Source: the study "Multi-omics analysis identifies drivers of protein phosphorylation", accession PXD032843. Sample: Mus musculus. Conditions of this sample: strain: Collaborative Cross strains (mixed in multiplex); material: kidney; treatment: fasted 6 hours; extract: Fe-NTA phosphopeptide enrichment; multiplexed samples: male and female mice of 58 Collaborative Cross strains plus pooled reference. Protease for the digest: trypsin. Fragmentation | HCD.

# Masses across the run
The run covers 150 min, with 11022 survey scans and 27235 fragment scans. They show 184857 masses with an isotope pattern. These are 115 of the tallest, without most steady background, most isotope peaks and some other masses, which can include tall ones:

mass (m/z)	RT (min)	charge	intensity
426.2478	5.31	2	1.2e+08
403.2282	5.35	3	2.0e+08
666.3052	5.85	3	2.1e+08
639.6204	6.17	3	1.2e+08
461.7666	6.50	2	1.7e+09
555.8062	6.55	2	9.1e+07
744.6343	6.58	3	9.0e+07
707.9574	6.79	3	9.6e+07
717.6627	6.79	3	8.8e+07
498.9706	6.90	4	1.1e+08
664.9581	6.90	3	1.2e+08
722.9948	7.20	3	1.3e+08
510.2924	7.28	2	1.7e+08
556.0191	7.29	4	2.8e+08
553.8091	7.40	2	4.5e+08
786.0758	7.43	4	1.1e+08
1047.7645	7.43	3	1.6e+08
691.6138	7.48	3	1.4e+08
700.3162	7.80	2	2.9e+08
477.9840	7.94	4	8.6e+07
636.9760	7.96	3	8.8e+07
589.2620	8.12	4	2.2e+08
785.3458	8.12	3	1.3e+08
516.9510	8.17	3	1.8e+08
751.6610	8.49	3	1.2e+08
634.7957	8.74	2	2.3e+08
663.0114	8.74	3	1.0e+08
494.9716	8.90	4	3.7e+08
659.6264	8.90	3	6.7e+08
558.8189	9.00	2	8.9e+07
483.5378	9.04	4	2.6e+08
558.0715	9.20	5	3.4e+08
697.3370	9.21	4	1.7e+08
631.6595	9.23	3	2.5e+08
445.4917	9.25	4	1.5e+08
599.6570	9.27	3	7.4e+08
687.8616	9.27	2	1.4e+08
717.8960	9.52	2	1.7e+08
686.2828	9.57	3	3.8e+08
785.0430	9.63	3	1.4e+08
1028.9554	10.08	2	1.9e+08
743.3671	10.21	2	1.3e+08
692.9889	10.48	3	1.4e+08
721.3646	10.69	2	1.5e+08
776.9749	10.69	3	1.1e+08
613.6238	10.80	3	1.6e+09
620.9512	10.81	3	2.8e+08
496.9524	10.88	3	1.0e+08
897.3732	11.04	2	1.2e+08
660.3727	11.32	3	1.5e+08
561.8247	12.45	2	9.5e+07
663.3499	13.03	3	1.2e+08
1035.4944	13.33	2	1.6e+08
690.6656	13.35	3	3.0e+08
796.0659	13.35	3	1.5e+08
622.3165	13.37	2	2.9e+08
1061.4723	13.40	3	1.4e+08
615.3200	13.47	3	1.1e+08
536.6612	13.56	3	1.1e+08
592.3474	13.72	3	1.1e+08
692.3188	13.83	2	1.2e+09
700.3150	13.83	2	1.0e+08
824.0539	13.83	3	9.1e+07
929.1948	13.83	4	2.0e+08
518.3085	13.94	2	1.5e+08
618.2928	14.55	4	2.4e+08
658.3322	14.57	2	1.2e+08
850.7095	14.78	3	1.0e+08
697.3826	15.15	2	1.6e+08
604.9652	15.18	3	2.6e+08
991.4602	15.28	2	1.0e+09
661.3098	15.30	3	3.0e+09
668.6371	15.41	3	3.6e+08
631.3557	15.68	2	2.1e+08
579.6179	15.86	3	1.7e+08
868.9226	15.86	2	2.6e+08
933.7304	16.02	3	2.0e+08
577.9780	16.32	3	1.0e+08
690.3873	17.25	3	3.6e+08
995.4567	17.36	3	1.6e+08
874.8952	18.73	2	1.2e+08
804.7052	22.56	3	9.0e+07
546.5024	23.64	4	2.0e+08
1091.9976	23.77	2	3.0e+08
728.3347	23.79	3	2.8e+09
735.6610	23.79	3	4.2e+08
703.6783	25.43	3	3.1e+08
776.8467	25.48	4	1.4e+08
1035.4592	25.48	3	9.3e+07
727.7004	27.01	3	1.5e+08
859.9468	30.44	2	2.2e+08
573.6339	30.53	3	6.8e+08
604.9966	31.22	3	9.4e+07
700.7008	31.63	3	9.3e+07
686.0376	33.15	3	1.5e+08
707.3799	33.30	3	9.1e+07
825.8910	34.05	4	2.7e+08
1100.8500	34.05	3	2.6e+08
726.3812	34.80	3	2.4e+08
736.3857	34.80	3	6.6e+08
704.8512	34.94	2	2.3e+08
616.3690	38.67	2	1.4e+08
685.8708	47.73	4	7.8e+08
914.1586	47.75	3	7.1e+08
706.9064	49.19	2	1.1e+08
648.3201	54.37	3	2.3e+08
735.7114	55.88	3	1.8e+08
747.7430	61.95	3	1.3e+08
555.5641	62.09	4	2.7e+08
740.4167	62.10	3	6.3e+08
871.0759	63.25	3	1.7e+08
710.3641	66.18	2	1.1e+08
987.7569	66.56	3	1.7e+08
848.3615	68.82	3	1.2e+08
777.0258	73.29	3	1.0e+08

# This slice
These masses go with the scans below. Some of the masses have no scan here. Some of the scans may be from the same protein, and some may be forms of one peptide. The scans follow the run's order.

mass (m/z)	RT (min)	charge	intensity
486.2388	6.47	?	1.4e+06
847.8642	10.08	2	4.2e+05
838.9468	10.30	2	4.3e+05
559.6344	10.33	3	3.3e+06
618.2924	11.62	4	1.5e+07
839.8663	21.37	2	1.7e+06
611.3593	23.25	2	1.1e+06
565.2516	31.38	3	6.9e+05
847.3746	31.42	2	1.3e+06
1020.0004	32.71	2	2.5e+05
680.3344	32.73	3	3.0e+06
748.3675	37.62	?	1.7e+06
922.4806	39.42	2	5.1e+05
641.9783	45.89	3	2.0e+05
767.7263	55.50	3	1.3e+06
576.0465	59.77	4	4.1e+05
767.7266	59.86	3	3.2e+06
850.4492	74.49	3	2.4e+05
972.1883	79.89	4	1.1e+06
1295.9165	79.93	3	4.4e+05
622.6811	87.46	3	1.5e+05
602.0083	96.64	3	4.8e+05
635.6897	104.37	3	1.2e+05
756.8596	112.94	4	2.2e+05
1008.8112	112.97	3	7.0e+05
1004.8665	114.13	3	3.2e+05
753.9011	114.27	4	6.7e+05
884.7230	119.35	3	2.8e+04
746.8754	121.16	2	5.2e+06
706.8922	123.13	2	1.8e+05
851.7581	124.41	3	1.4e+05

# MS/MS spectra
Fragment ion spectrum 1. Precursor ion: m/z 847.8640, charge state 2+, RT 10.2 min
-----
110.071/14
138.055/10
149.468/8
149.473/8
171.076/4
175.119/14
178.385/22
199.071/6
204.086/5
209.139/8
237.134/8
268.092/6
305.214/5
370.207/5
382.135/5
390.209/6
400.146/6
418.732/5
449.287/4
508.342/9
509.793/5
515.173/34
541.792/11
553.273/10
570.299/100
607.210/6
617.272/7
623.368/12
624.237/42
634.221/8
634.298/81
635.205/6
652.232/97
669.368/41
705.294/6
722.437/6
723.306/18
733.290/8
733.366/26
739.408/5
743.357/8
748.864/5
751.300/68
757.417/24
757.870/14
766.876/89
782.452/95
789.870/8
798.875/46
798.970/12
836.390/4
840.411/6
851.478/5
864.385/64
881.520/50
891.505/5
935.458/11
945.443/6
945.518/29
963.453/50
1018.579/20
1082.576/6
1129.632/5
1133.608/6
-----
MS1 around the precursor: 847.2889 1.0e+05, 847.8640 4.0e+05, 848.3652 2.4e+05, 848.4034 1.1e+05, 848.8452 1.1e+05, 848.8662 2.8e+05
Proposed peptide: [+42.0106]-S[+79.9663]SSNDHVLVPM[+15.9949]SQR, probability 90%; else [+42.0106]-SS[+79.9663]SNDHVLVPM[+15.9949]SQR, probability 5%
Source protein: Broad substrate specificity ATP-binding cassette transporter ABCG2 (Abcg2, Q7TMS5)
Annotated peaks under the best match:
ion	m/z
y1 +R	175.119
y3 +SQ	390.209
y5 +PM[+15.9949]	634.298
y6 +V	733.366
y8 +VL	945.518
y9 +H	1082.576
y9 2+	541.792
y13 2+	743.357
y5-CH4SO	570.299
y5-NH3	617.272
y6-CH4SO	669.368
y7-CH4SO	782.452
y8-CH4SO	881.520
y9-CH4SO	1018.579
y9-CH4SO 2+	509.793
y10-CH4SO	1133.608
b2-H3PO4	199.071
b4-H3PO4	400.146
b5-H3PO4	515.173
b6-H3PO4	652.232
b7-H3PO4	751.300
b8-H3PO4	864.385
b9-H3PO4	963.453
precursor-H3PO4 2+	798.875
int(HV-CO)	209.139
int(HV)	237.134
int(HVLV)	449.287
imm. H	110.071

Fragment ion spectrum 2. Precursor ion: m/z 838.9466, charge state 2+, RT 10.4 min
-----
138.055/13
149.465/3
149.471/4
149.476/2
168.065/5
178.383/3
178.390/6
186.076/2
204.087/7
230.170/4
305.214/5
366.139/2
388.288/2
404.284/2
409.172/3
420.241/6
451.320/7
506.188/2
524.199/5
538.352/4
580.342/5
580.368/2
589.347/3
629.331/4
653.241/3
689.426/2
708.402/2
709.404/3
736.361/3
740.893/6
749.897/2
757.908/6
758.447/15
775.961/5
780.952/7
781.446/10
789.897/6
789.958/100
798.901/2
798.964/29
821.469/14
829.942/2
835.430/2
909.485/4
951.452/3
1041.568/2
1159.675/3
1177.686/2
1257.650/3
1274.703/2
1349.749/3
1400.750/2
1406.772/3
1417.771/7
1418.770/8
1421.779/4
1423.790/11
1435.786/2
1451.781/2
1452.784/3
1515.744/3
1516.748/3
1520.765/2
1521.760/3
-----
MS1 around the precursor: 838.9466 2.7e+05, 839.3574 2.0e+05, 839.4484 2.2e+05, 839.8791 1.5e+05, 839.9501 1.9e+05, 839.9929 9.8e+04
Proposed peptide: [+304.2071]-DLRS[+79.9663]PGESK[+304.2071], probability 99%
Source protein: 2-Hydroxyacid oxidase 2 (Hao2, Q9NYQ2)
Annotated peaks:
ion	m/z
y1 +K[+304.2071]	451.320
y2 +S	538.352
y5 +PGE	821.469
y8 +LRS[+79.9663]	1257.650
y8 2+	629.331
b1 +[+304.2071]-D	420.241
b3 +LR	689.426
y8-H3PO4	1159.675
y8-H3PO4 2+	580.342
b4-H3PO4	758.447
b7-H3PO4	1041.568
precursor-H3PO4 2+	789.958
precursor-H2O 2+	829.942
cleaved tag	305.214

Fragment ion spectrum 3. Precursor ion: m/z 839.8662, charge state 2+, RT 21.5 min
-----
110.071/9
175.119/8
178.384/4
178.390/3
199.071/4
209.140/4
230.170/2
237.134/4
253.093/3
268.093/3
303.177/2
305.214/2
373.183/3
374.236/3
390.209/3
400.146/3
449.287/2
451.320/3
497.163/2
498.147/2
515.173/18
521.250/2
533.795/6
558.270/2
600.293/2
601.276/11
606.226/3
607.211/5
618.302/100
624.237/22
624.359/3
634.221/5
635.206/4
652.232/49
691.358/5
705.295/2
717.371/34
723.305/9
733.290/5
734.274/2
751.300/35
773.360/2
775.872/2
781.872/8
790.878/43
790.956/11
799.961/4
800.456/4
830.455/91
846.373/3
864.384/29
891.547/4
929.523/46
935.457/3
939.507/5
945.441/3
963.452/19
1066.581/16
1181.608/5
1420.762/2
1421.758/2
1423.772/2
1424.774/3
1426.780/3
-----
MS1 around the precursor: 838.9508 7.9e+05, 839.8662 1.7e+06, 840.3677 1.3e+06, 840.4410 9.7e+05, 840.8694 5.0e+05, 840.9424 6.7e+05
Relative to scan 1, this peptide measures about 16.00 Da lighter. Recurring here: that scan's y1 and y3. Moved by the same mass, divided by the ion's charge: scan 1's y5 to 618.302, y6 to 717.371, y8 to 929.523, y9 to 1066.581, y9 2+ to 533.795.
Proposed peptide: [+42.0106]-S[+79.9663]SSNDHVLVPMSQR, probability 65%; else [+42.0106]-SS[+79.9663]SNDHVLVPMSQR, probability 25%; else [+42.0106]-SSS[+79.9663]NDHVLVPMSQR, probability 5%
Source protein: Broad substrate specificity ATP-binding cassette transporter ABCG2 (Abcg2, Q7TMS5)
Annotated peaks under the best match:
ion	m/z
y1 +R	175.119
y2 +Q	303.177
y3 +S	390.209
y4 +M	521.250
y5 +P	618.302
y6 +V	717.371
y7 +L	830.455
y8 +V	929.523
y9 +H	1066.581
y9 2+	533.795
y10 +D	1181.608
y3-NH3	373.183
y5-H2O	600.293
y5-NH3	601.276
b2-H3PO4	199.071
b4-H3PO4	400.146
b5-H3PO4	515.173
b6-H3PO4	652.232
b7-H3PO4	751.300
b8-H3PO4	864.384
b9-H3PO4	963.452
precursor-H3PO4 2+	790.878
int(HV-CO)	209.140
int(HV)	237.134
int(DH)	253.093
int(HVLV)	449.287
imm. H	110.071

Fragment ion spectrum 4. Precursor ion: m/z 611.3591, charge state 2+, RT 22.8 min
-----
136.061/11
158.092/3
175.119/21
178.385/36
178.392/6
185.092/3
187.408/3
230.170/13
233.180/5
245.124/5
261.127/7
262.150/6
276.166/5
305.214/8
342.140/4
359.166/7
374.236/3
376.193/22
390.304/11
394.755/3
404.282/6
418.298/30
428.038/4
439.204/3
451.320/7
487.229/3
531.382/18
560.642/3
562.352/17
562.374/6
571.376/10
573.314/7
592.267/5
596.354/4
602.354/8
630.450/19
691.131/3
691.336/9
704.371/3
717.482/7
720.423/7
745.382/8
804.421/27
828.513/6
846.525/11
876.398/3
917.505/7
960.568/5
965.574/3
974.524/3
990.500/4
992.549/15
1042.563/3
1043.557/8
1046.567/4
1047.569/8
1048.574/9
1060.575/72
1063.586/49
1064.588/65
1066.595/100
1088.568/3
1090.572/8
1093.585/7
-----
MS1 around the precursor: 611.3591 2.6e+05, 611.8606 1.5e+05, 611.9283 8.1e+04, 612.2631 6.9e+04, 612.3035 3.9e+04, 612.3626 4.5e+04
Proposed peptide: [+304.2071]-LLVSENSR, probability 98%
Source protein: Acyl-coenzyme A synthetase ACSM2, mitochondrial (Acsm2, Q8K0L3)
Annotated peaks:
ion	m/z
y1 +R	175.119
y2 +S	262.150
y3 +N	376.193
y5 +SE	592.267
y6 +V	691.336
y7 +L	804.421
b1 +[+304.2071]-L	418.298
b2 +L	531.382
b3 +V	630.450
b4 +S	717.482
b5 +E	846.525
b6 +N	960.568
y1-NH3	158.092
y2-NH3	245.124
y3-NH3	359.166
y4-H2O	487.229
b5-H2O	828.513
a1	390.304
precursor-H2O 2+	602.354
cleaved tag	305.214

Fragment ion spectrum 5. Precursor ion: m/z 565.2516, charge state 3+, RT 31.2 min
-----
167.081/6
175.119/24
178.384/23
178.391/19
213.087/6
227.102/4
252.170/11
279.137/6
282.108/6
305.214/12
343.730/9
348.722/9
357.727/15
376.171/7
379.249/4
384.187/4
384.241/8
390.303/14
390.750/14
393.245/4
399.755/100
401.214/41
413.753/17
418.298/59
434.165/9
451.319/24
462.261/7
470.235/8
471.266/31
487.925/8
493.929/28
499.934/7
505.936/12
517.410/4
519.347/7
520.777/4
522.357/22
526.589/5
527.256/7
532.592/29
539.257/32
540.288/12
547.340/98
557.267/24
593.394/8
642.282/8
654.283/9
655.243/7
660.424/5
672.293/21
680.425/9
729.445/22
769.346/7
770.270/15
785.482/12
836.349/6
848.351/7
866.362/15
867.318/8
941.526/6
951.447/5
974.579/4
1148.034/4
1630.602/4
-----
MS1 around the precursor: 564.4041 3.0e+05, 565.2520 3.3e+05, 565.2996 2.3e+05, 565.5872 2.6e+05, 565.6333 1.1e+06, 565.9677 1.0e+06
Proposed peptide: [+304.2071]-LEIS[+79.9663]PDSS[+79.9663]PER, probability 95%
Source protein: Plakophilin-2 (Pkp2, Q9CQ73)
Annotated peaks:
ion	m/z
y1 +R	175.119
y3 +PE	401.214
y5 +SS[+79.9663]	655.243
y6 +D	770.270
y7 +P	867.318
y7 2+	434.165
b1 +[+304.2071]-L	418.298
b2 +E	547.340
b3 +I	660.424
y3-NH3	384.187
y4-H3PO4	470.235
y5-H3PO4	557.267
y5-H3PO4 2+	279.137
y6-H3PO4	672.293
y7-H3PO4	769.346
b4-H3PO4	729.445
b6-H3PO4	941.526
a1	390.303
a2	519.347
precursor-H3PO4 3+	532.592
int(PD)	213.087
int(PE)	227.102
cleaved tag	305.214

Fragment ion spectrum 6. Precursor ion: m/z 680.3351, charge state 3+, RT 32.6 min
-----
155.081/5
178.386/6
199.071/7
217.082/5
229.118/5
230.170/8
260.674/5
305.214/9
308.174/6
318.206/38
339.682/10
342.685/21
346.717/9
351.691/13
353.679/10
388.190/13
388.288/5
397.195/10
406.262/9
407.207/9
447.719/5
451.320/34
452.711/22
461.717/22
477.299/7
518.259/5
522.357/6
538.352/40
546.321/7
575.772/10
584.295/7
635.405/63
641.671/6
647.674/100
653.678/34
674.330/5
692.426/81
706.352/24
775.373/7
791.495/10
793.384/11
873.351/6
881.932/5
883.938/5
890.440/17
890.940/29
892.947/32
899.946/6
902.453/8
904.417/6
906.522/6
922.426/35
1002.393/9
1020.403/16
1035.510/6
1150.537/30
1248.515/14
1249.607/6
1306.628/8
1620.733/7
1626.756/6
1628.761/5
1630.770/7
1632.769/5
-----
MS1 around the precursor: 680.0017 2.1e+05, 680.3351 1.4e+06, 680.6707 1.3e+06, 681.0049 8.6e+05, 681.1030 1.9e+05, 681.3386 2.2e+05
Proposed peptide: [+304.2071]-TAS[+79.9663]C[+57.0215]SELDVGPSK[+304.2071], probability 98%
Source protein: Kinesin family member 13A (Kif13a, A0A286YEC5)
Annotated peaks:
ion	m/z
y1 +K[+304.2071]	451.320
y2 +S	538.352
y3 +P	635.405
y3 2+	318.206
y4 +G	692.426
y4 2+	346.717
y5 +V	791.495
y6 +D	906.522
b1 +[+304.2071]-T	406.262
b2 +A	477.299
b6	1020.403
b8 +LD	1248.515
y2-H2O 2+	260.674
b3-H3PO4	546.321
b4-H3PO4	706.352
b5-H3PO4	793.384
b5-H2O	873.351
b6-H3PO4	922.426
b6-H2O	1002.393
b7-H3PO4	1035.510
b8-H3PO4	1150.537
b9-H3PO4	1249.607
b10-H3PO4	1306.628
precursor-H3PO4 3+	647.674
precursor-H2O 3+	674.330
int(GP)	155.081
int(SE-H2O)	199.071
int(SE)	217.082
int(LD)	229.118
cleaved tag	305.214

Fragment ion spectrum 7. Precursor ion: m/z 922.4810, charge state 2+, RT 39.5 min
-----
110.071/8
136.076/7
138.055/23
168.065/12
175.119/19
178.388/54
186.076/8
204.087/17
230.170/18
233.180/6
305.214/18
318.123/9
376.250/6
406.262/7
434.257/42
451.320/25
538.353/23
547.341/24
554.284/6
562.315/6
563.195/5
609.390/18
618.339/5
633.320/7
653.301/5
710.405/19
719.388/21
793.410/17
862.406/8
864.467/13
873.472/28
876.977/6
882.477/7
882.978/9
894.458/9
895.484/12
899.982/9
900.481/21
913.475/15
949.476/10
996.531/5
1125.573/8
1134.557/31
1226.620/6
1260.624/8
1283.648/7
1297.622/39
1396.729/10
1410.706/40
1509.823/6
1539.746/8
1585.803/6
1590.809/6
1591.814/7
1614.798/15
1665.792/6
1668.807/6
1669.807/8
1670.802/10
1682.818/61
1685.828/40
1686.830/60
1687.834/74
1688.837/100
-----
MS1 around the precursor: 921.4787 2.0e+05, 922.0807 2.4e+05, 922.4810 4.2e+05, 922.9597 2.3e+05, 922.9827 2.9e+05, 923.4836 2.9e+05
Proposed peptide: [+304.2071]-EIYGQTETGLIC[+57.0215]R, probability 99%
Source protein: Acyl-coenzyme A synthetase ACSM2, mitochondrial (Acsm2, Q8K0L3)
Annotated peaks:
ion	m/z
y1 +R	175.119
y5	618.339
y6 +T	719.388
y8 +TE	949.476
y10 +GQ	1134.557
y11 +Y	1297.622
y12 +I	1410.706
b1 +[+304.2071]-E	434.257
b2 +I	547.341
b3 +Y	710.405
b5 +GQ	895.484
b6 +T	996.531
b7 +E	1125.573
b8 +T	1226.620
b9 +G	1283.648
b10 +L	1396.729
b11 +I	1509.823
y2-NH3	318.123
a1	406.262
precursor-H2O 2+	913.475
imm. Y	136.076
cleaved tag	305.214

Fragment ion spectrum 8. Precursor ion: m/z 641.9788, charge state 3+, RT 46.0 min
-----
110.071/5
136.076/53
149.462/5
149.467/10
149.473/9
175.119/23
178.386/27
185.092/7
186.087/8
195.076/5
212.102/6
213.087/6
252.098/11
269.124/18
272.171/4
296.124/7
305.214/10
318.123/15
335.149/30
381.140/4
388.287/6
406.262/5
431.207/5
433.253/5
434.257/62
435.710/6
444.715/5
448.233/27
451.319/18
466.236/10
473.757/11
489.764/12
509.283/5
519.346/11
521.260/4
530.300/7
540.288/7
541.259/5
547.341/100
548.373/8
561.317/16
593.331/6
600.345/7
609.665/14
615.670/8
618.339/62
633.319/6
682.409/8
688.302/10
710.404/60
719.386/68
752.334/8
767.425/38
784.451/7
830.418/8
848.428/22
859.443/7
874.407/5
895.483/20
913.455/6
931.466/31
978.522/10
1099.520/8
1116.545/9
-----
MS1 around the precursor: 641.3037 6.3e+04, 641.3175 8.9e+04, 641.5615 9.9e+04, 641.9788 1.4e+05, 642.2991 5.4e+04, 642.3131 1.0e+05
Against scan 7, this peptide measures about 79.97 Da heavier. Shared peaks include scan 7's b1, b2, b3, b5, y1, y5 and y6.
Proposed peptide: [+304.2071]-EIYGQT[+79.9663]ETGLIC[+57.0215]R, probability 99%
Source protein: Acyl-coenzyme A synthetase ACSM2, mitochondrial (Acsm2, Q8K0L3)
Annotated peaks:
ion	m/z
y1 +R	175.119
y2 +C[+57.0215]	335.149
y3 +I	448.233
y4 +L	561.317
y5 +G	618.339
y6 +T	719.386
y7 +E	848.428
b1 +[+304.2071]-E	434.257
b2 +I	547.341
b3 +Y	710.404
b4 +G	767.425
b5 +Q	895.483
y2-NH3	318.123
y3-NH3	431.207
y7-H2O	830.418
y8-H3PO4	931.466
y8-H3PO4 2+	466.236
y10-H3PO4	1116.545
b6-H3PO4	978.522
a1	406.262
a2	519.346
a3	682.409
int(GQ)	186.087
imm. Y	136.076
cleaved tag	305.214

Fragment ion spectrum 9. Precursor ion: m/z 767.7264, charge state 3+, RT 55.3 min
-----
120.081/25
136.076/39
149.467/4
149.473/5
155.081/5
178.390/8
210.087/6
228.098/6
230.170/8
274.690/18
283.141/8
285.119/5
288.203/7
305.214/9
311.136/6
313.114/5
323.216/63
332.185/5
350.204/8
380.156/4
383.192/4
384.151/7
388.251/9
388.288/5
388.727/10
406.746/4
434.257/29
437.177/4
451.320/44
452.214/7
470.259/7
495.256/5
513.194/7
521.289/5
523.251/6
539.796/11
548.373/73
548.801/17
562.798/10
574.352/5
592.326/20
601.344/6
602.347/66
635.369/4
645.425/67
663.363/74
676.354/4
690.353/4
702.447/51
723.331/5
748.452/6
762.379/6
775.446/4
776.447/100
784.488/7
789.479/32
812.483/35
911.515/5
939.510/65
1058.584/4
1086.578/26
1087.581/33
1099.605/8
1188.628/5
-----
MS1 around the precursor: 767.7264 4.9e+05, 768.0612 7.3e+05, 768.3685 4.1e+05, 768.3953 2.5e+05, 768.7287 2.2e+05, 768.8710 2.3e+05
Proposed peptide: [+304.2071]-ESAAIYFTS[+79.9663]GTSGPPK[+304.2071], probability 65%; else [+304.2071]-ESAAIYFT[+79.9663]SGTSGPPK[+304.2071], probability 15%; else [+304.2071]-ESAAIYFTSGT[+79.9663]SGPPK[+304.2071], probability 15%
Source protein: Acyl-coenzyme A synthetase ACSM2, mitochondrial (Acsm2, Q8K0L3)
Annotated peaks under the best match:
ion	m/z
y1 +K[+304.2071]	451.320
y2 +P	548.373
y2 2+	274.690
y3 +P	645.425
y3 2+	323.216
y4 +G	702.447
y5 +S	789.479
b1 +[+304.2071]-E	434.257
b2 +S	521.289
b3 +A	592.326
b4 +A	663.363
b5 +I	776.447
b6 +Y	939.510
b7 +F	1086.578
a4	635.369
a5	748.452
a6	911.515
a7	1058.584
int(GP)	155.081
int(YF-CO)	283.141
int(YF)	311.136
int(AIYF)	495.256
imm. F	120.081
imm. Y	136.076
cleaved tag	305.214
b7 13C	1087.581

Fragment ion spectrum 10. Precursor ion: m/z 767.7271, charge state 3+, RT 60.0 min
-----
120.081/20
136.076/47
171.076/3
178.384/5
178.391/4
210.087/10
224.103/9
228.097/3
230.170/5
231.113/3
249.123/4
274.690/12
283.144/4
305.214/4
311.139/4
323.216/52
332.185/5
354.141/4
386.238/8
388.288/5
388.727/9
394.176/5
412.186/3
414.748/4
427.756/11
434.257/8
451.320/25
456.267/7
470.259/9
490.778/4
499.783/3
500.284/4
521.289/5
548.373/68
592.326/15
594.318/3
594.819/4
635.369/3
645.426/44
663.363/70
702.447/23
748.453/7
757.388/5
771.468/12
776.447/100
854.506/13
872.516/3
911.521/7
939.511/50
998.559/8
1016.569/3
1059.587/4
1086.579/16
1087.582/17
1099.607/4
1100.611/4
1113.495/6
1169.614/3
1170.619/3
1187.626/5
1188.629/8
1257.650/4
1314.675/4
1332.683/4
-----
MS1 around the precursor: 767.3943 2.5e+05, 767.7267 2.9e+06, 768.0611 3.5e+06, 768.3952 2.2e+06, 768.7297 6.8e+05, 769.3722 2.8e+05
Proposed peptide: [+304.2071]-ESAAIYFTSGTS[+79.9663]GPPK[+304.2071], probability 95%
Source protein: Acyl-coenzyme A synthetase ACSM2, mitochondrial (Acsm2, Q8K0L3)
Annotated peaks:
ion	m/z
y1 +K[+304.2071]	451.320
y2 +P	548.373
y2 2+	274.690
y3 +P	645.426
y3 2+	323.216
y4 +G	702.447
b1 +[+304.2071]-E	434.257
b2 +S	521.289
b3 +A	592.326
b4 +A	663.363
b5 +I	776.447
b6 +Y	939.511
b7 +F	1086.579
b8 +T	1187.626
y5-H3PO4	771.468
y5-H3PO4 2+	386.238
y6-H3PO4	872.516
y8-H3PO4	1016.569
b8-H2O	1169.614
a4	635.369
a5	748.453
a6	911.521
int(FT-H2O)	231.113
int(FT)	249.123
int(YF-CO)	283.144
int(YF)	311.139
int(YFT-H2O)	394.176
int(YFT)	412.186
imm. F	120.081
imm. Y	136.076
cleaved tag	305.214
b7 13C	1087.582
b8-H2O 13C	1170.619

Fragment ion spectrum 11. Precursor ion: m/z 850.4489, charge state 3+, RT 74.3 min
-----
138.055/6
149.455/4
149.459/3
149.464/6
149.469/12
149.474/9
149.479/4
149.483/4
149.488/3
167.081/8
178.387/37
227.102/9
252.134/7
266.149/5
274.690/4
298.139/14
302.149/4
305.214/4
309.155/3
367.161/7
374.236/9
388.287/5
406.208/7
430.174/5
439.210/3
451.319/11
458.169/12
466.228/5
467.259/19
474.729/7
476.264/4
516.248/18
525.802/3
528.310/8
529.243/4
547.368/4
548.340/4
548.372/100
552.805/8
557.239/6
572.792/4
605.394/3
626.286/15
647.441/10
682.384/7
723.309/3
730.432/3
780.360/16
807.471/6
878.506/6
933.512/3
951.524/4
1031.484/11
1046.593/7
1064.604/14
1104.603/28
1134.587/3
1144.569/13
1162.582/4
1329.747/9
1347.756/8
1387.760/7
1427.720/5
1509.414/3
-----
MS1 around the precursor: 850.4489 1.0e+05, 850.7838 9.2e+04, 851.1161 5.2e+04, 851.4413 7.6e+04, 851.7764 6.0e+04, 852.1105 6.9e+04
Proposed peptide: [+304.2071]-S[+79.9663]PGPGPATLPSVPEAC[+57.0215]VPK[+304.2071], probability 99%
Source protein: Transforming, acidic coiled-coil containing protein 2 (Tacc2, A0A140LHH8)
Annotated peaks:
ion	m/z
y1 +K[+304.2071]	451.319
y2 +P	548.372
y2 2+	274.690
y3 +V	647.441
y4 +C[+57.0215]	807.471
y5 +A	878.506
y7 +PE	1104.603
y7 2+	552.805
y10 +PSV	1387.760
b3 +[+304.2071]-S[+79.9663]PG	626.286
b5 +PG	780.360
b9	1162.582
b3-H3PO4	528.310
b5-H3PO4	682.384
b8-H3PO4	951.524
b8-H2O	1031.484
b9-H3PO4	1064.604
b9-H2O	1144.569
b12-H3PO4	1347.756
b12-H2O	1427.720
a9	1134.587
int(PE)	227.102
int(PGP)	252.134
int(PEA)	298.139
int(PGPG)	309.155
int(PGPGP)	406.208
int(PEAC[+57.0215])	458.169
int(PEAC[+57.0215]V)	557.239
cleaved tag	305.214

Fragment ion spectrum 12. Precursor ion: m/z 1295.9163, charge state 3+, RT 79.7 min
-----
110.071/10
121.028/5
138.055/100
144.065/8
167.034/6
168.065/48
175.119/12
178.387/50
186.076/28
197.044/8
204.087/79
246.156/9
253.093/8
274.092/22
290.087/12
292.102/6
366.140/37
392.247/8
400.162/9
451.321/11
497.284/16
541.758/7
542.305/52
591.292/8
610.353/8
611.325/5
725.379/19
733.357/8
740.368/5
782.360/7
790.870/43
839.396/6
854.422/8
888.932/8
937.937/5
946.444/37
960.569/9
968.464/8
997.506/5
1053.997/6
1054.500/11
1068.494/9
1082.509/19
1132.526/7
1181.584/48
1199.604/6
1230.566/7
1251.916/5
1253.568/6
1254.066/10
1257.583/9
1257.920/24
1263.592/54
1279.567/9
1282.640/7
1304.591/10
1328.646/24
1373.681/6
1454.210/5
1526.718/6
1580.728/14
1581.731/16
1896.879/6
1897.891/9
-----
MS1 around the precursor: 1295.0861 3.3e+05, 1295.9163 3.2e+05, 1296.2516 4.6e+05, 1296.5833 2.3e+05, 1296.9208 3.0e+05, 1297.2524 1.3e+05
Proposed peptide: [+304.2071]-SFADENNVFHDPVDGWQNETPSGSLES[+79.9663]PAQAR, probability 98%
Source protein: Ankyrin 3, epithelial (Ank3, A0A1W2P812)
Annotated peaks:
ion	m/z
y1 +R	175.119
y2 +A	246.156
y5 +PAQ	542.305
y12	1279.567
b1 +[+304.2071]-S	392.247
b3 +FA	610.353
b4 +D	725.379
b5 +E	854.422
b6 +N	968.464
b7 +N	1082.509
b8 +V	1181.584
b9 +F	1328.646
b10 2+ +H	733.357
b11 +D	1580.728
b11 2+	790.870
b12 2+ +P	839.396
b13 2+ +V	888.932
b14 2+ +D	946.444
b19 2+	1253.568
y6-H3PO4	611.325
y7-H3PO4	740.368
y10-H3PO4	997.506
y13-H3PO4	1282.640
y18-H3PO4	1896.879
y23-H3PO4 2+	1230.566
b11-NH3 2+	782.360
b14-NH3 2+	937.937
a7	1054.500
int(FHD)	400.162
imm. H	110.071
b19 2+ 13C	1254.066
b11 13C	1581.731
y18-H3PO4 13C	1897.891

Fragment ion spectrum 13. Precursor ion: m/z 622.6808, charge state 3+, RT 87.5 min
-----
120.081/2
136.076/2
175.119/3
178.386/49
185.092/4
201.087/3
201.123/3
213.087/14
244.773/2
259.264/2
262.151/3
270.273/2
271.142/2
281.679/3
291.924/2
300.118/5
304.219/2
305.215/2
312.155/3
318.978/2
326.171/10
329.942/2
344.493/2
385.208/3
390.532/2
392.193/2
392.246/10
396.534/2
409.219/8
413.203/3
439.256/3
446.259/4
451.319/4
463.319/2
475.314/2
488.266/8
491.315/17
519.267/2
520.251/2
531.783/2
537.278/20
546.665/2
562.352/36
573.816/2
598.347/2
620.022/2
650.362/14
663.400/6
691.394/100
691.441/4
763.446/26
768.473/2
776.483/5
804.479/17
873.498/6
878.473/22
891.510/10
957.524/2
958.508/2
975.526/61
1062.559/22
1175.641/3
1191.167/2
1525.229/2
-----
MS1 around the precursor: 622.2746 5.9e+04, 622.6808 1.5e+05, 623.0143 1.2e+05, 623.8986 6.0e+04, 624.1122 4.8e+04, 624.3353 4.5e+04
Proposed peptide: [+304.2071]-SVAEISPDLIQFSR, probability 99%
Source protein: 2-Hydroxyacid oxidase 2 (Hao2, Q9NYQ2)
Annotated peaks:
ion	m/z
y1 +R	175.119
y2 +S	262.151
y3 +F	409.219
y4 +Q	537.278
y5 +I	650.362
y6 +L	763.446
y7 +D	878.473
y8 +P	975.526
y8 2+	488.266
y9 +S	1062.559
y9 2+	531.783
y10 +I	1175.641
b1 +[+304.2071]-S	392.246
b2 +V	491.315
b3 +A	562.352
b4 +E	691.394
b5 +I	804.479
b6 +S	891.510
y3-NH3	392.193
y4-H2O	519.267
y4-NH3	520.251
y8-H2O	957.524
y8-NH3	958.508
b6-H2O	873.498
a2	463.319
a4	663.400
a5	776.483
int(SP)	185.092
int(AE)	201.087
int(IS)	201.123
int(PD)	213.087
int(SPD)	300.118
int(PDL)	326.171
int(ISPD)	413.203
int(PDLI)	439.256
imm. F	120.081
cleaved tag	305.215

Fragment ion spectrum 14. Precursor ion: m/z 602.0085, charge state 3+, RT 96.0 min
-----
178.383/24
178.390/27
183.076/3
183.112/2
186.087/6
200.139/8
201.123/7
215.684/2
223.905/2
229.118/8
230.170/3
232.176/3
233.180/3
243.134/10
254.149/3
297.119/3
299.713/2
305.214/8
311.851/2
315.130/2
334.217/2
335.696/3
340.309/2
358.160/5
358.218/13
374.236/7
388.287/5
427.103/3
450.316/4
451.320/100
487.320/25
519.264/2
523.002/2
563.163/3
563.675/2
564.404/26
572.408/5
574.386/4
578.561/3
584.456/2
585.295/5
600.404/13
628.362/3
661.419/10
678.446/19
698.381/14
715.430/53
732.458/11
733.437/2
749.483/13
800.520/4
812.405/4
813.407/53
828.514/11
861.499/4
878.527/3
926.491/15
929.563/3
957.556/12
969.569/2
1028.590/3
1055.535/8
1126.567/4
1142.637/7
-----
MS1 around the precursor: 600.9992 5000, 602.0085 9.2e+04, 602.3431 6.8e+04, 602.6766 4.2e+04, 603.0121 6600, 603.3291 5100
Proposed peptide: [+304.2071]-S[+79.9663]LLDLEANIK[+304.2071], probability 99%
Source protein: 2-Hydroxyacid oxidase 2 (Hao2, Q9NYQ2)
Annotated peaks:
ion	m/z
y1 +K[+304.2071]	451.320
y2 +I	564.404
y3 +N	678.446
y4 +A	749.483
y5 +E	878.527
b2 +[+304.2071]-S[+79.9663]L	585.295
b3 +L	698.381
b4 +D	813.407
b5 +L	926.491
b6 +E	1055.535
b7 +A	1126.567
y3-NH3	661.419
y4-NH3	732.458
y5-NH3	861.499
b2-H3PO4	487.320
b3-H3PO4	600.404
b4-H3PO4	715.430
b5-H3PO4	828.514
b6-H3PO4	957.556
b7-H3PO4	1028.590
b8-H3PO4	1142.637
int(AN)	186.087
int(LD-CO)	201.123
int(LD)	229.118
int(LE)	243.134
int(EAN-H2O)	297.119
int(EAN)	315.130
int(DLE)	358.160
cleaved tag	305.214

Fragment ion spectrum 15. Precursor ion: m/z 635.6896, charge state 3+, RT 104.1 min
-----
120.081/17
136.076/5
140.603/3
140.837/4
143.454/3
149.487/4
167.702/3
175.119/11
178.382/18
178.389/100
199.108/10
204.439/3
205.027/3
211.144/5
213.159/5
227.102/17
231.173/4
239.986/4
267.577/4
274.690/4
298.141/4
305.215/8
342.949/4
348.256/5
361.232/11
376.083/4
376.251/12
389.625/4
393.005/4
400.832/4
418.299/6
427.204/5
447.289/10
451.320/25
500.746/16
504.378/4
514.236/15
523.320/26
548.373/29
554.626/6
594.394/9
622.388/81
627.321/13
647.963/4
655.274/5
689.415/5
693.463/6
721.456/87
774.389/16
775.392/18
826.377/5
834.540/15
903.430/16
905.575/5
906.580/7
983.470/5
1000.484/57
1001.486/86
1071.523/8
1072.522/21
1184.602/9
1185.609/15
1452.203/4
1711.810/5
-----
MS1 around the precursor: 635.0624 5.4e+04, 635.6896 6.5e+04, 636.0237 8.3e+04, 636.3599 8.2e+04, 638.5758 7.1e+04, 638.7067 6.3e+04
Proposed peptide: [+304.2071]-AFVVLAPEFLSHDR, probability 99%
Source protein: Acyl-coenzyme A synthetase ACSM2, mitochondrial (Acsm2, Q8K0L3)
Annotated peaks:
ion	m/z
y1 +R	175.119
y3 +HD	427.204
y4 +S	514.236
y5 +L	627.321
y6 +F	774.389
y7 +E	903.430
y8 +P	1000.484
y8 2+	500.746
y9 +A	1071.523
y10 +L	1184.602
b1 +[+304.2071]-A	376.251
b2 +F	523.320
b3 +V	622.388
b4 +V	721.456
b5 +L	834.540
b6 +A	905.575
a1	348.256
a3	594.394
a4	693.463
int(PE-CO)	199.108
int(VL)	213.159
int(PE)	227.102
int(APE)	298.141
imm. F	120.081
cleaved tag	305.215

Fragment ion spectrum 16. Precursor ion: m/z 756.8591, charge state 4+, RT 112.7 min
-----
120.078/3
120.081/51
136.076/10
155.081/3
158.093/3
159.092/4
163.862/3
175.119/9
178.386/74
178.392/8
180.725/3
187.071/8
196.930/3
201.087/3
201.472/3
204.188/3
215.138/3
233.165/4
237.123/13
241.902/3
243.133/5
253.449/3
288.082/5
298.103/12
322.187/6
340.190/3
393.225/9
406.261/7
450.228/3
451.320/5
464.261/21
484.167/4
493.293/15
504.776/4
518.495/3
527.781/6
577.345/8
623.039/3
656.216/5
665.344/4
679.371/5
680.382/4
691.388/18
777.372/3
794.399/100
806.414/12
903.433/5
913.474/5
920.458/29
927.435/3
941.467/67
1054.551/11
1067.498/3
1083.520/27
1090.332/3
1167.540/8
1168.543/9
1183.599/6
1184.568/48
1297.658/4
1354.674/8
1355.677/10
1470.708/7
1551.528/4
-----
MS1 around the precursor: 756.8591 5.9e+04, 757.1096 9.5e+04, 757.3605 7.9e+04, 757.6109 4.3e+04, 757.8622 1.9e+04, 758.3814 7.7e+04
Proposed peptide: [+304.2071]-TSWDFIEGEADDGITYNDNLAAFR, probability 99%
Source protein: 2-Hydroxyacid oxidase 2 (Hao2, Q9NYQ2)
Annotated peaks:
ion	m/z
y1 +R	175.119
y2 +F	322.187
y3 +A	393.225
y4 +A	464.261
y5 +L	577.345
y6 +N	691.388
y7 +D	806.414
y8 +N	920.458
y9 +Y	1083.520
y10 +T	1184.568
y11 +I	1297.658
y12 +G	1354.674
b1 +[+304.2071]-T	406.261
b2 +S	493.293
b3 +W	679.371
b4 +D	794.399
b5 +F	941.467
b6 +I	1054.551
b7 +E	1183.599
y1-NH3	158.093
y8-NH3	903.433
y10-NH3	1167.540
a5	913.474
int(EG)	187.071
int(EA)	201.087
int(IT)	215.138
int(IE)	243.133
int(DDG)	288.082
imm. F	120.081
imm. Y	136.076
imm. W	159.092
b3 13C	680.382
y10-NH3 13C	1168.543
y12 13C	1355.677

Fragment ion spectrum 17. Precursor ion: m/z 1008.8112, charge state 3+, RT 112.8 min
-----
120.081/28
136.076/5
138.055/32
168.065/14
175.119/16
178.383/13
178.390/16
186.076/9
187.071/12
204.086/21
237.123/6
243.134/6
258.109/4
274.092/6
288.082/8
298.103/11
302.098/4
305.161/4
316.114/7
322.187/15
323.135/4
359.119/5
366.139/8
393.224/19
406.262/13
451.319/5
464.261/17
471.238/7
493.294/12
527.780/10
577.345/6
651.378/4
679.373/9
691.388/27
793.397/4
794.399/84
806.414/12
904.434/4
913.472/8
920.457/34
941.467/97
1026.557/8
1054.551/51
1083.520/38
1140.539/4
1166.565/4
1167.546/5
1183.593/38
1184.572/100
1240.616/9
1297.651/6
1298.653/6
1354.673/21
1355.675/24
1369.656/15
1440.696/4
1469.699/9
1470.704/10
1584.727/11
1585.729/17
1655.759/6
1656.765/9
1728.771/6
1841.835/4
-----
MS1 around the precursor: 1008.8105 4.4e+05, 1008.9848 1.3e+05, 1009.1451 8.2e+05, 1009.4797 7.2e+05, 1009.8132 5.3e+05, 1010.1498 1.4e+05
Same neutral mass as scan 16, in a different charge state and at about the same time. The peaks in common include that scan's y5, y6, y7, y8, y9, y10, y11 and y12.
Proposed peptide: [+304.2071]-TSWDFIEGEADDGITYNDNLAAFR, probability 99%
Source protein: 2-Hydroxyacid oxidase 2 (Hao2, Q9NYQ2)
Annotated peaks:
ion	m/z
y1 +R	175.119
y2 +F	322.187
y3 +A	393.224
y4 +A	464.261
y5 +L	577.345
y6 +N	691.388
y7 +D	806.414
y8 +N	920.457
y9 +Y	1083.520
y10 +T	1184.572
y11 +I	1297.651
y12 +G	1354.673
y13 +D	1469.699
y14 +D	1584.727
y15 +A	1655.759
y17 +GE	1841.835
b1 +[+304.2071]-T	406.262
b2 +S	493.294
b3 +W	679.373
b4 +D	794.399
b5 +F	941.467
b6 +I	1054.551
b7 +E	1183.593
b8 +G	1240.616
b9 +E	1369.656
b10 +A	1440.696
y2-NH3	305.161
y10-H2O	1166.565
y10-NH3	1167.546
a3	651.378
a5	913.472
a6	1026.557
int(EG)	187.071
int(IE)	243.134
int(GEA)	258.109
int(DDG)	288.082
int(EGE-H2O)	298.103
int(ADD)	302.098
int(EGE)	316.114
int(ADDG)	359.119
imm. F	120.081
imm. Y	136.076
y11 13C	1298.653
y12 13C	1355.675
y13 13C	1470.704
y14 13C	1585.729
y15 13C	1656.765

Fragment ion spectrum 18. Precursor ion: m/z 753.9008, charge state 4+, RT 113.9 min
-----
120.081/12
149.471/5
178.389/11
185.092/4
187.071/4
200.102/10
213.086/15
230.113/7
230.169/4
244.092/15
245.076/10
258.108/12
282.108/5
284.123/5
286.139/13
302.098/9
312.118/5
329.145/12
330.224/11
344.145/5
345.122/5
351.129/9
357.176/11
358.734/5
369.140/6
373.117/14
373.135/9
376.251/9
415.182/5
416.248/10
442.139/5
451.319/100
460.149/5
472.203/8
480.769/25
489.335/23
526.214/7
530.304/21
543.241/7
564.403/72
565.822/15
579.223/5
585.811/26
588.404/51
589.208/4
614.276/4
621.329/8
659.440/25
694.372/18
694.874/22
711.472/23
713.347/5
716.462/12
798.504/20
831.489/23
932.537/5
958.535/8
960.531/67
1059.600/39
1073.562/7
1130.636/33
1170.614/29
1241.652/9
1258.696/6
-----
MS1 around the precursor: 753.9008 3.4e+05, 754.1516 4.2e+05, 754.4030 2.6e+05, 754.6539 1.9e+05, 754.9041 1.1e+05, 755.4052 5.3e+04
Proposed peptide: [+304.2071]-AIVAGDEVAQEVDAVAPDC[+57.0215]SFLK[+304.2071], probability 99%
Source protein: Acyl-coenzyme A synthetase ACSM2, mitochondrial (Acsm2, Q8K0L3)
Annotated peaks:
ion	m/z
y1 +K[+304.2071]	451.319
y2 +L	564.403
y3 +F	711.472
y4 +S	798.504
y5 +C[+57.0215]	958.535
y6 +D	1073.562
y7 +P	1170.614
y7 2+	585.811
y8 +A	1241.652
y8 2+	621.329
b1 +[+304.2071]-A	376.251
b2 +I	489.335
b3 +V	588.404
b4 +A	659.440
b5 +G	716.462
b6 +D	831.489
b7 +E	960.531
b8 +V	1059.600
b9 +A	1130.636
b10 +Q	1258.696
a7	932.537
int(PD-CO)	185.092
int(DA)	187.071
int(AQ)	200.102
int(PD)	213.086
int(QE-CO)	230.113
int(AGD)	244.092
int(DE)	245.076
int(QE)	258.108
int(APD)	284.123
int(VDA)	286.139
int(GDE)	302.098
int(AQE)	329.145
int(DEV)	344.145
int(QEV)	357.176
int(PDC[+57.0215])	373.117
int(AGDE)	373.135
int(DEVA)	415.182
int(PDC[+57.0215]S)	460.149
int(QEVD)	472.203
imm. F	120.081

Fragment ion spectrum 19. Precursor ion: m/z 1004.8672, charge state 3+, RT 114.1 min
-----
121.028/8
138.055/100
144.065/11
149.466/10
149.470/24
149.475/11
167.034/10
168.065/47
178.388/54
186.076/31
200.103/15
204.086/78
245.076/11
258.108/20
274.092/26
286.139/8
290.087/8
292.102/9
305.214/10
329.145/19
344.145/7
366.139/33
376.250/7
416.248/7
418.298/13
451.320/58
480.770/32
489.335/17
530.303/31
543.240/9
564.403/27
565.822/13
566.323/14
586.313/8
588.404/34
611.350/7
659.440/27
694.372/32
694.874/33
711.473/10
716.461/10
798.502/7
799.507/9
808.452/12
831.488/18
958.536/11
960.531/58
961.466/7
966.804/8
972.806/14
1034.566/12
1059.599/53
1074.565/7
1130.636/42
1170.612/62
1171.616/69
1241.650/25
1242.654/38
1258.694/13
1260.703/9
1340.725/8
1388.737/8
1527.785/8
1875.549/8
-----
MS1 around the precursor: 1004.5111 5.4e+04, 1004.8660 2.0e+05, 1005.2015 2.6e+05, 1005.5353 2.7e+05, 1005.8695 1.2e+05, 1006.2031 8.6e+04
Same neutral mass as scan 18, in a different charge state and at about the same time. Shared peaks include scan 18's b10, y1, y2, y3, y4, y5, y7 and y8.
Proposed peptide: [+304.2071]-AIVAGDEVAQEVDAVAPDC[+57.0215]SFLK[+304.2071], probability 99%
Source protein: Acyl-coenzyme A synthetase ACSM2, mitochondrial (Acsm2, Q8K0L3)
Annotated peaks:
ion	m/z
y1 +K[+304.2071]	451.320
y2 +L	564.403
y3 +F	711.473
y4 +S	798.502
y5 +C[+57.0215]	958.536
y7 +PD	1170.612
y8 +A	1241.650
y9 +V	1340.725
b1 +[+304.2071]-A	376.250
b2 +I	489.335
b3 +V	588.404
b4 +A	659.440
b5 +G	716.461
b6 +D	831.488
b7 +E	960.531
b8 +V	1059.599
b9 +A	1130.636
b10 +Q	1258.694
int(VDA)	286.139
int(AQE)	329.145
int(DEV)	344.145
cleaved tag	305.214
y7 13C	1171.616

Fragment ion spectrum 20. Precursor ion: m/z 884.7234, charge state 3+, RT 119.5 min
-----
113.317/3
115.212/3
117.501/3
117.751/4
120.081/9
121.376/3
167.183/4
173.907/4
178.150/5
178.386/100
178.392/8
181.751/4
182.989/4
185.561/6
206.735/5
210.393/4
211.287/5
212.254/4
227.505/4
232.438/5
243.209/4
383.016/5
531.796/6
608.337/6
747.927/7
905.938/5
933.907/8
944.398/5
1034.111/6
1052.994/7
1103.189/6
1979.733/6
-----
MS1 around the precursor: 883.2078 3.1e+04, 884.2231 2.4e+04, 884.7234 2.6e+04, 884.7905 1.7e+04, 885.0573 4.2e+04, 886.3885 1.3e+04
Proposed peptide: not identified

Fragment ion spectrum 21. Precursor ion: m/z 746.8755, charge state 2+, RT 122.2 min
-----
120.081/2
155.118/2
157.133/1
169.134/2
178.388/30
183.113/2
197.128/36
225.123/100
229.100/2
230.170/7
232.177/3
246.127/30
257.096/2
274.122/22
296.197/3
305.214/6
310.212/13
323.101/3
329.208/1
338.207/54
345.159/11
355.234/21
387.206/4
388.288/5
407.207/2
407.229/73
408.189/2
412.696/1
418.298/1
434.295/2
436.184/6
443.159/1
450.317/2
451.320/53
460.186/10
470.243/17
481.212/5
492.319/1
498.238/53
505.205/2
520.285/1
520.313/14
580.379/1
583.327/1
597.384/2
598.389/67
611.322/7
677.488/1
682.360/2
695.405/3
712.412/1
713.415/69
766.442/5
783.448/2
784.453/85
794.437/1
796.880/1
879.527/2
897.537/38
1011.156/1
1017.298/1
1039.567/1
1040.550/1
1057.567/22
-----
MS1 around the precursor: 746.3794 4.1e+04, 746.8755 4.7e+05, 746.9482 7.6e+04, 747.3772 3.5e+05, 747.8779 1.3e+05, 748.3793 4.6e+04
Proposed peptide: [+42.0106]-S[+79.9663]LLC[+57.0215]LADFK[+304.2071], probability 99%
Source protein: 2-Hydroxyacid oxidase 2 (Hao2, Q9NYQ2)
Annotated peaks:
ion	m/z
y1 +K[+304.2071]	451.320
y2 +F	598.389
y3 +D	713.415
y4 +A	784.453
y5 +L	897.537
y6 +C[+57.0215]	1057.567
b2 +[+42.0106]-S[+79.9663]L	323.101
b3 +L	436.184
y1-NH3	434.295
y2-H2O	580.379
y3-H2O	695.405
y4-H2O	766.442
y5-H2O	879.527
y6-NH3	1040.550
y6-H2O 2+	520.285
b2-H3PO4	225.123
b3-H3PO4	338.207
b4-H3PO4	498.238
b5-H3PO4	611.322
b6-H3PO4	682.360
a3	408.189
int(LC[+57.0215]-CO)	246.127
int(LC[+57.0215])	274.122
int(C[+57.0215]LA)	345.159
int(LLC[+57.0215])	387.206
int(C[+57.0215]LAD)	460.186
imm. F	120.081
cleaved tag	305.214

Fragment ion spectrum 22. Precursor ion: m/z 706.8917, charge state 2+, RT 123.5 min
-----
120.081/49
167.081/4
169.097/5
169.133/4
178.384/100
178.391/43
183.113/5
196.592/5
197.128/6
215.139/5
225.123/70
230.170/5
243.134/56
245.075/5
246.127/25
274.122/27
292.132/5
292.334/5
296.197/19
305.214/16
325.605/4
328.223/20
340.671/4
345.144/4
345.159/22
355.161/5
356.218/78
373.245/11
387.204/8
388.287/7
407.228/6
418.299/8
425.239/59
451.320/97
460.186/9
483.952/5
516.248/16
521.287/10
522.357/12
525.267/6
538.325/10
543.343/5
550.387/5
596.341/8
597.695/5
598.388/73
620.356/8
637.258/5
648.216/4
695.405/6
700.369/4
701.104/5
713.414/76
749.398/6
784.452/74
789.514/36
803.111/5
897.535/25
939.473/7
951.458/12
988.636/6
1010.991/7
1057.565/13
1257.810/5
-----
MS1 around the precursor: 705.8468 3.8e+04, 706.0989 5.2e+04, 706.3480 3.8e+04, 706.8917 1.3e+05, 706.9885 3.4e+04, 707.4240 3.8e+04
Compared with scan 21, the neutral mass is about 79.97 Da lighter. Recurring here: scan 21's y1, y2, y3, y4, y5 and y6. Shifted by that mass: scan 21's b2 to 243.134, b3 to 356.218.
Proposed peptide: [+42.0106]-SLLC[+57.0215]LADFK[+304.2071], probability 99%
Source protein: 2-Hydroxyacid oxidase 2 (Hao2, Q9NYQ2)
Annotated peaks:
ion	m/z
y1 +K[+304.2071]	451.320
y2 +F	598.388
y3 +D	713.414
y4 +A	784.452
y5 +L	897.535
y6 +C[+57.0215]	1057.565
b2 +[+42.0106]-SL	243.134
b3 +L	356.218
b4 +C[+57.0215]	516.248
b6 +LA	700.369
y3-H2O	695.405
b2-H2O	225.123
a2	215.139
a3	328.223
int(LC[+57.0215]-CO)	246.127
int(LC[+57.0215])	274.122
int(C[+57.0215]LA)	345.159
int(LLC[+57.0215])	387.204
int(C[+57.0215]LAD)	460.186
imm. F	120.081
cleaved tag	305.214

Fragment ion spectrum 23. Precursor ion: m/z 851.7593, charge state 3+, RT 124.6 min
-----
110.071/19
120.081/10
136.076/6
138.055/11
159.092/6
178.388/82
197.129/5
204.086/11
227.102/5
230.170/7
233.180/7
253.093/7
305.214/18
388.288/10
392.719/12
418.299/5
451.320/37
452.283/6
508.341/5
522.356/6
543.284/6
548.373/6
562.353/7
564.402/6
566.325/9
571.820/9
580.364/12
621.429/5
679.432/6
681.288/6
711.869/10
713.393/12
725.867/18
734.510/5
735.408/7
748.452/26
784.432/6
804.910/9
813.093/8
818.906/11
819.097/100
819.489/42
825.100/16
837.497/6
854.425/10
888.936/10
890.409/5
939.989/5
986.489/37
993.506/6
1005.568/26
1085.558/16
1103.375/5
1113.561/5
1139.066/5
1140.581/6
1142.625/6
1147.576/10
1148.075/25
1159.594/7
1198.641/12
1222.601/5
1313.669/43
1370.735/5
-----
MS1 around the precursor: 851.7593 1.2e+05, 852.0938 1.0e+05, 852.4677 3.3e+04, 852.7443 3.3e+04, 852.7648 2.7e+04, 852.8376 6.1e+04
Proposed peptide: [+304.2071]-FNFASDVIDHWAS[+79.9663]VEK[+304.2071], probability 99%
Source protein: Acyl-coenzyme A synthetase ACSM2, mitochondrial (Acsm2, Q8K0L3)
Annotated peaks:
ion	m/z
y1 +K[+304.2071]	451.320
y2 +E	580.364
y3 +V	679.432
b1 +[+304.2071]-F	452.283
b2 +N	566.325
b3 +F	713.393
b4 +A	784.432
b6 +SD	986.489
b7 +V	1085.558
b8 +I	1198.641
b9 +D	1313.669
b10 2+ +H	725.867
b11 2+ +W	818.906
b12 2+ +A	854.425
y2-H2O	562.353
y4-H3PO4	748.452
y5-H3PO4	819.489
y6-H3PO4	1005.568
y7-H3PO4	1142.625
y7-H2O	1222.601
y7-H3PO4 2+	571.820
y9-H3PO4	1370.735
y10-H3PO4 2+	735.408
b13-H3PO4 2+	888.936
precursor-H3PO4 3+	819.097
int(DH)	253.093
imm. H	110.071
imm. F	120.081
imm. W	159.092
cleaved tag	305.214

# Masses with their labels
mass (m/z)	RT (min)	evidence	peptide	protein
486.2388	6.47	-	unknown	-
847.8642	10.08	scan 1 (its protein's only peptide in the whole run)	[+42.0106]-S[+79.9663]SSNDHVLVPM[+15.9949]SQR (site uncertain)	Abcg2 (rests on one peptide)
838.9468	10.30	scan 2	[+304.2071]-DLRS[+79.9663]PGESK[+304.2071]	Hao2
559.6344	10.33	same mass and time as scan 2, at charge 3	[+304.2071]-DLRS[+79.9663]PGESK[+304.2071]	Hao2
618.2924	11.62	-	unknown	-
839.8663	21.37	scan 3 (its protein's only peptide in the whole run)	[+42.0106]-S[+79.9663]SSNDHVLVPMSQR (site uncertain)	Abcg2 (rests on one peptide)
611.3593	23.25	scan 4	[+304.2071]-LLVSENSR	Acsm2
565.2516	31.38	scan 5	[+304.2071]-LEIS[+79.9663]PDSS[+79.9663]PER	Pkp2
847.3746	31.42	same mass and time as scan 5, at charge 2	[+304.2071]-LEIS[+79.9663]PDSS[+79.9663]PER	Pkp2
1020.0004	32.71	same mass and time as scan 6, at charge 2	[+304.2071]-TAS[+79.9663]C[+57.0215]SELDVGPSK[+304.2071]	Kif13a
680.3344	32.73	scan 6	[+304.2071]-TAS[+79.9663]C[+57.0215]SELDVGPSK[+304.2071]	Kif13a
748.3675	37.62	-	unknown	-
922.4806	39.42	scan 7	[+304.2071]-EIYGQTETGLIC[+57.0215]R	Acsm2
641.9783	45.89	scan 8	[+304.2071]-EIYGQT[+79.9663]ETGLIC[+57.0215]R	Acsm2
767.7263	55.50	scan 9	[+304.2071]-ESAAIYFTS[+79.9663]GTSGPPK[+304.2071] (site uncertain)	Acsm2
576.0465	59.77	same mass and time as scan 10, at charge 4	[+304.2071]-ESAAIYFTSGTS[+79.9663]GPPK[+304.2071]	Acsm2
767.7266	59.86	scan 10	[+304.2071]-ESAAIYFTSGTS[+79.9663]GPPK[+304.2071]	Acsm2
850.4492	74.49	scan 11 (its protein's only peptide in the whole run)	[+304.2071]-S[+79.9663]PGPGPATLPSVPEAC[+57.0215]VPK[+304.2071]	Tacc2 (rests on one peptide)
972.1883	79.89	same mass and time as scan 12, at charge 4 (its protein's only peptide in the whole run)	[+304.2071]-SFADENNVFHDPVDGWQNETPSGSLES[+79.9663]PAQAR	Ank3 (rests on one peptide)
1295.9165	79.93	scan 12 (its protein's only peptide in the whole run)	[+304.2071]-SFADENNVFHDPVDGWQNETPSGSLES[+79.9663]PAQAR	Ank3 (rests on one peptide)
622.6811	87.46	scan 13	[+304.2071]-SVAEISPDLIQFSR	Hao2
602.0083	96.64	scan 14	[+304.2071]-S[+79.9663]LLDLEANIK[+304.2071]	Hao2
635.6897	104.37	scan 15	[+304.2071]-AFVVLAPEFLSHDR	Acsm2
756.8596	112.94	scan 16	[+304.2071]-TSWDFIEGEADDGITYNDNLAAFR	Hao2
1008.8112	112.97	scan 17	[+304.2071]-TSWDFIEGEADDGITYNDNLAAFR	Hao2
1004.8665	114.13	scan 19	[+304.2071]-AIVAGDEVAQEVDAVAPDC[+57.0215]SFLK[+304.2071]	Acsm2
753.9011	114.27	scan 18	[+304.2071]-AIVAGDEVAQEVDAVAPDC[+57.0215]SFLK[+304.2071]	Acsm2
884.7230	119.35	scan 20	unknown	-
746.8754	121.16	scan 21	[+42.0106]-S[+79.9663]LLC[+57.0215]LADFK[+304.2071]	Hao2
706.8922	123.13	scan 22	[+42.0106]-SLLC[+57.0215]LADFK[+304.2071]	Hao2
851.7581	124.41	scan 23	[+304.2071]-FNFASDVIDHWAS[+79.9663]VEK[+304.2071]	Acsm2

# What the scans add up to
- Scans 2, 13, 14, 16, 17, 21 and 22: 5 peptides of 2-Hydroxyacid oxidase 2 (Hao2, Q9NYQ2). These scans cover residues 2-10, 20-43, 171-180, 183-191 and 339-352 of its 353 residues.
- Scans 4, 7, 8, 9, 10, 15, 18, 19 and 23: 6 peptides of Acyl-coenzyme A synthetase ACSM2, mitochondrial (Acsm2, Q8K0L3). These scans cover residues 44-59, 156-178, 181-188, 214-229, 360-372 and 508-521 of its 575 residues.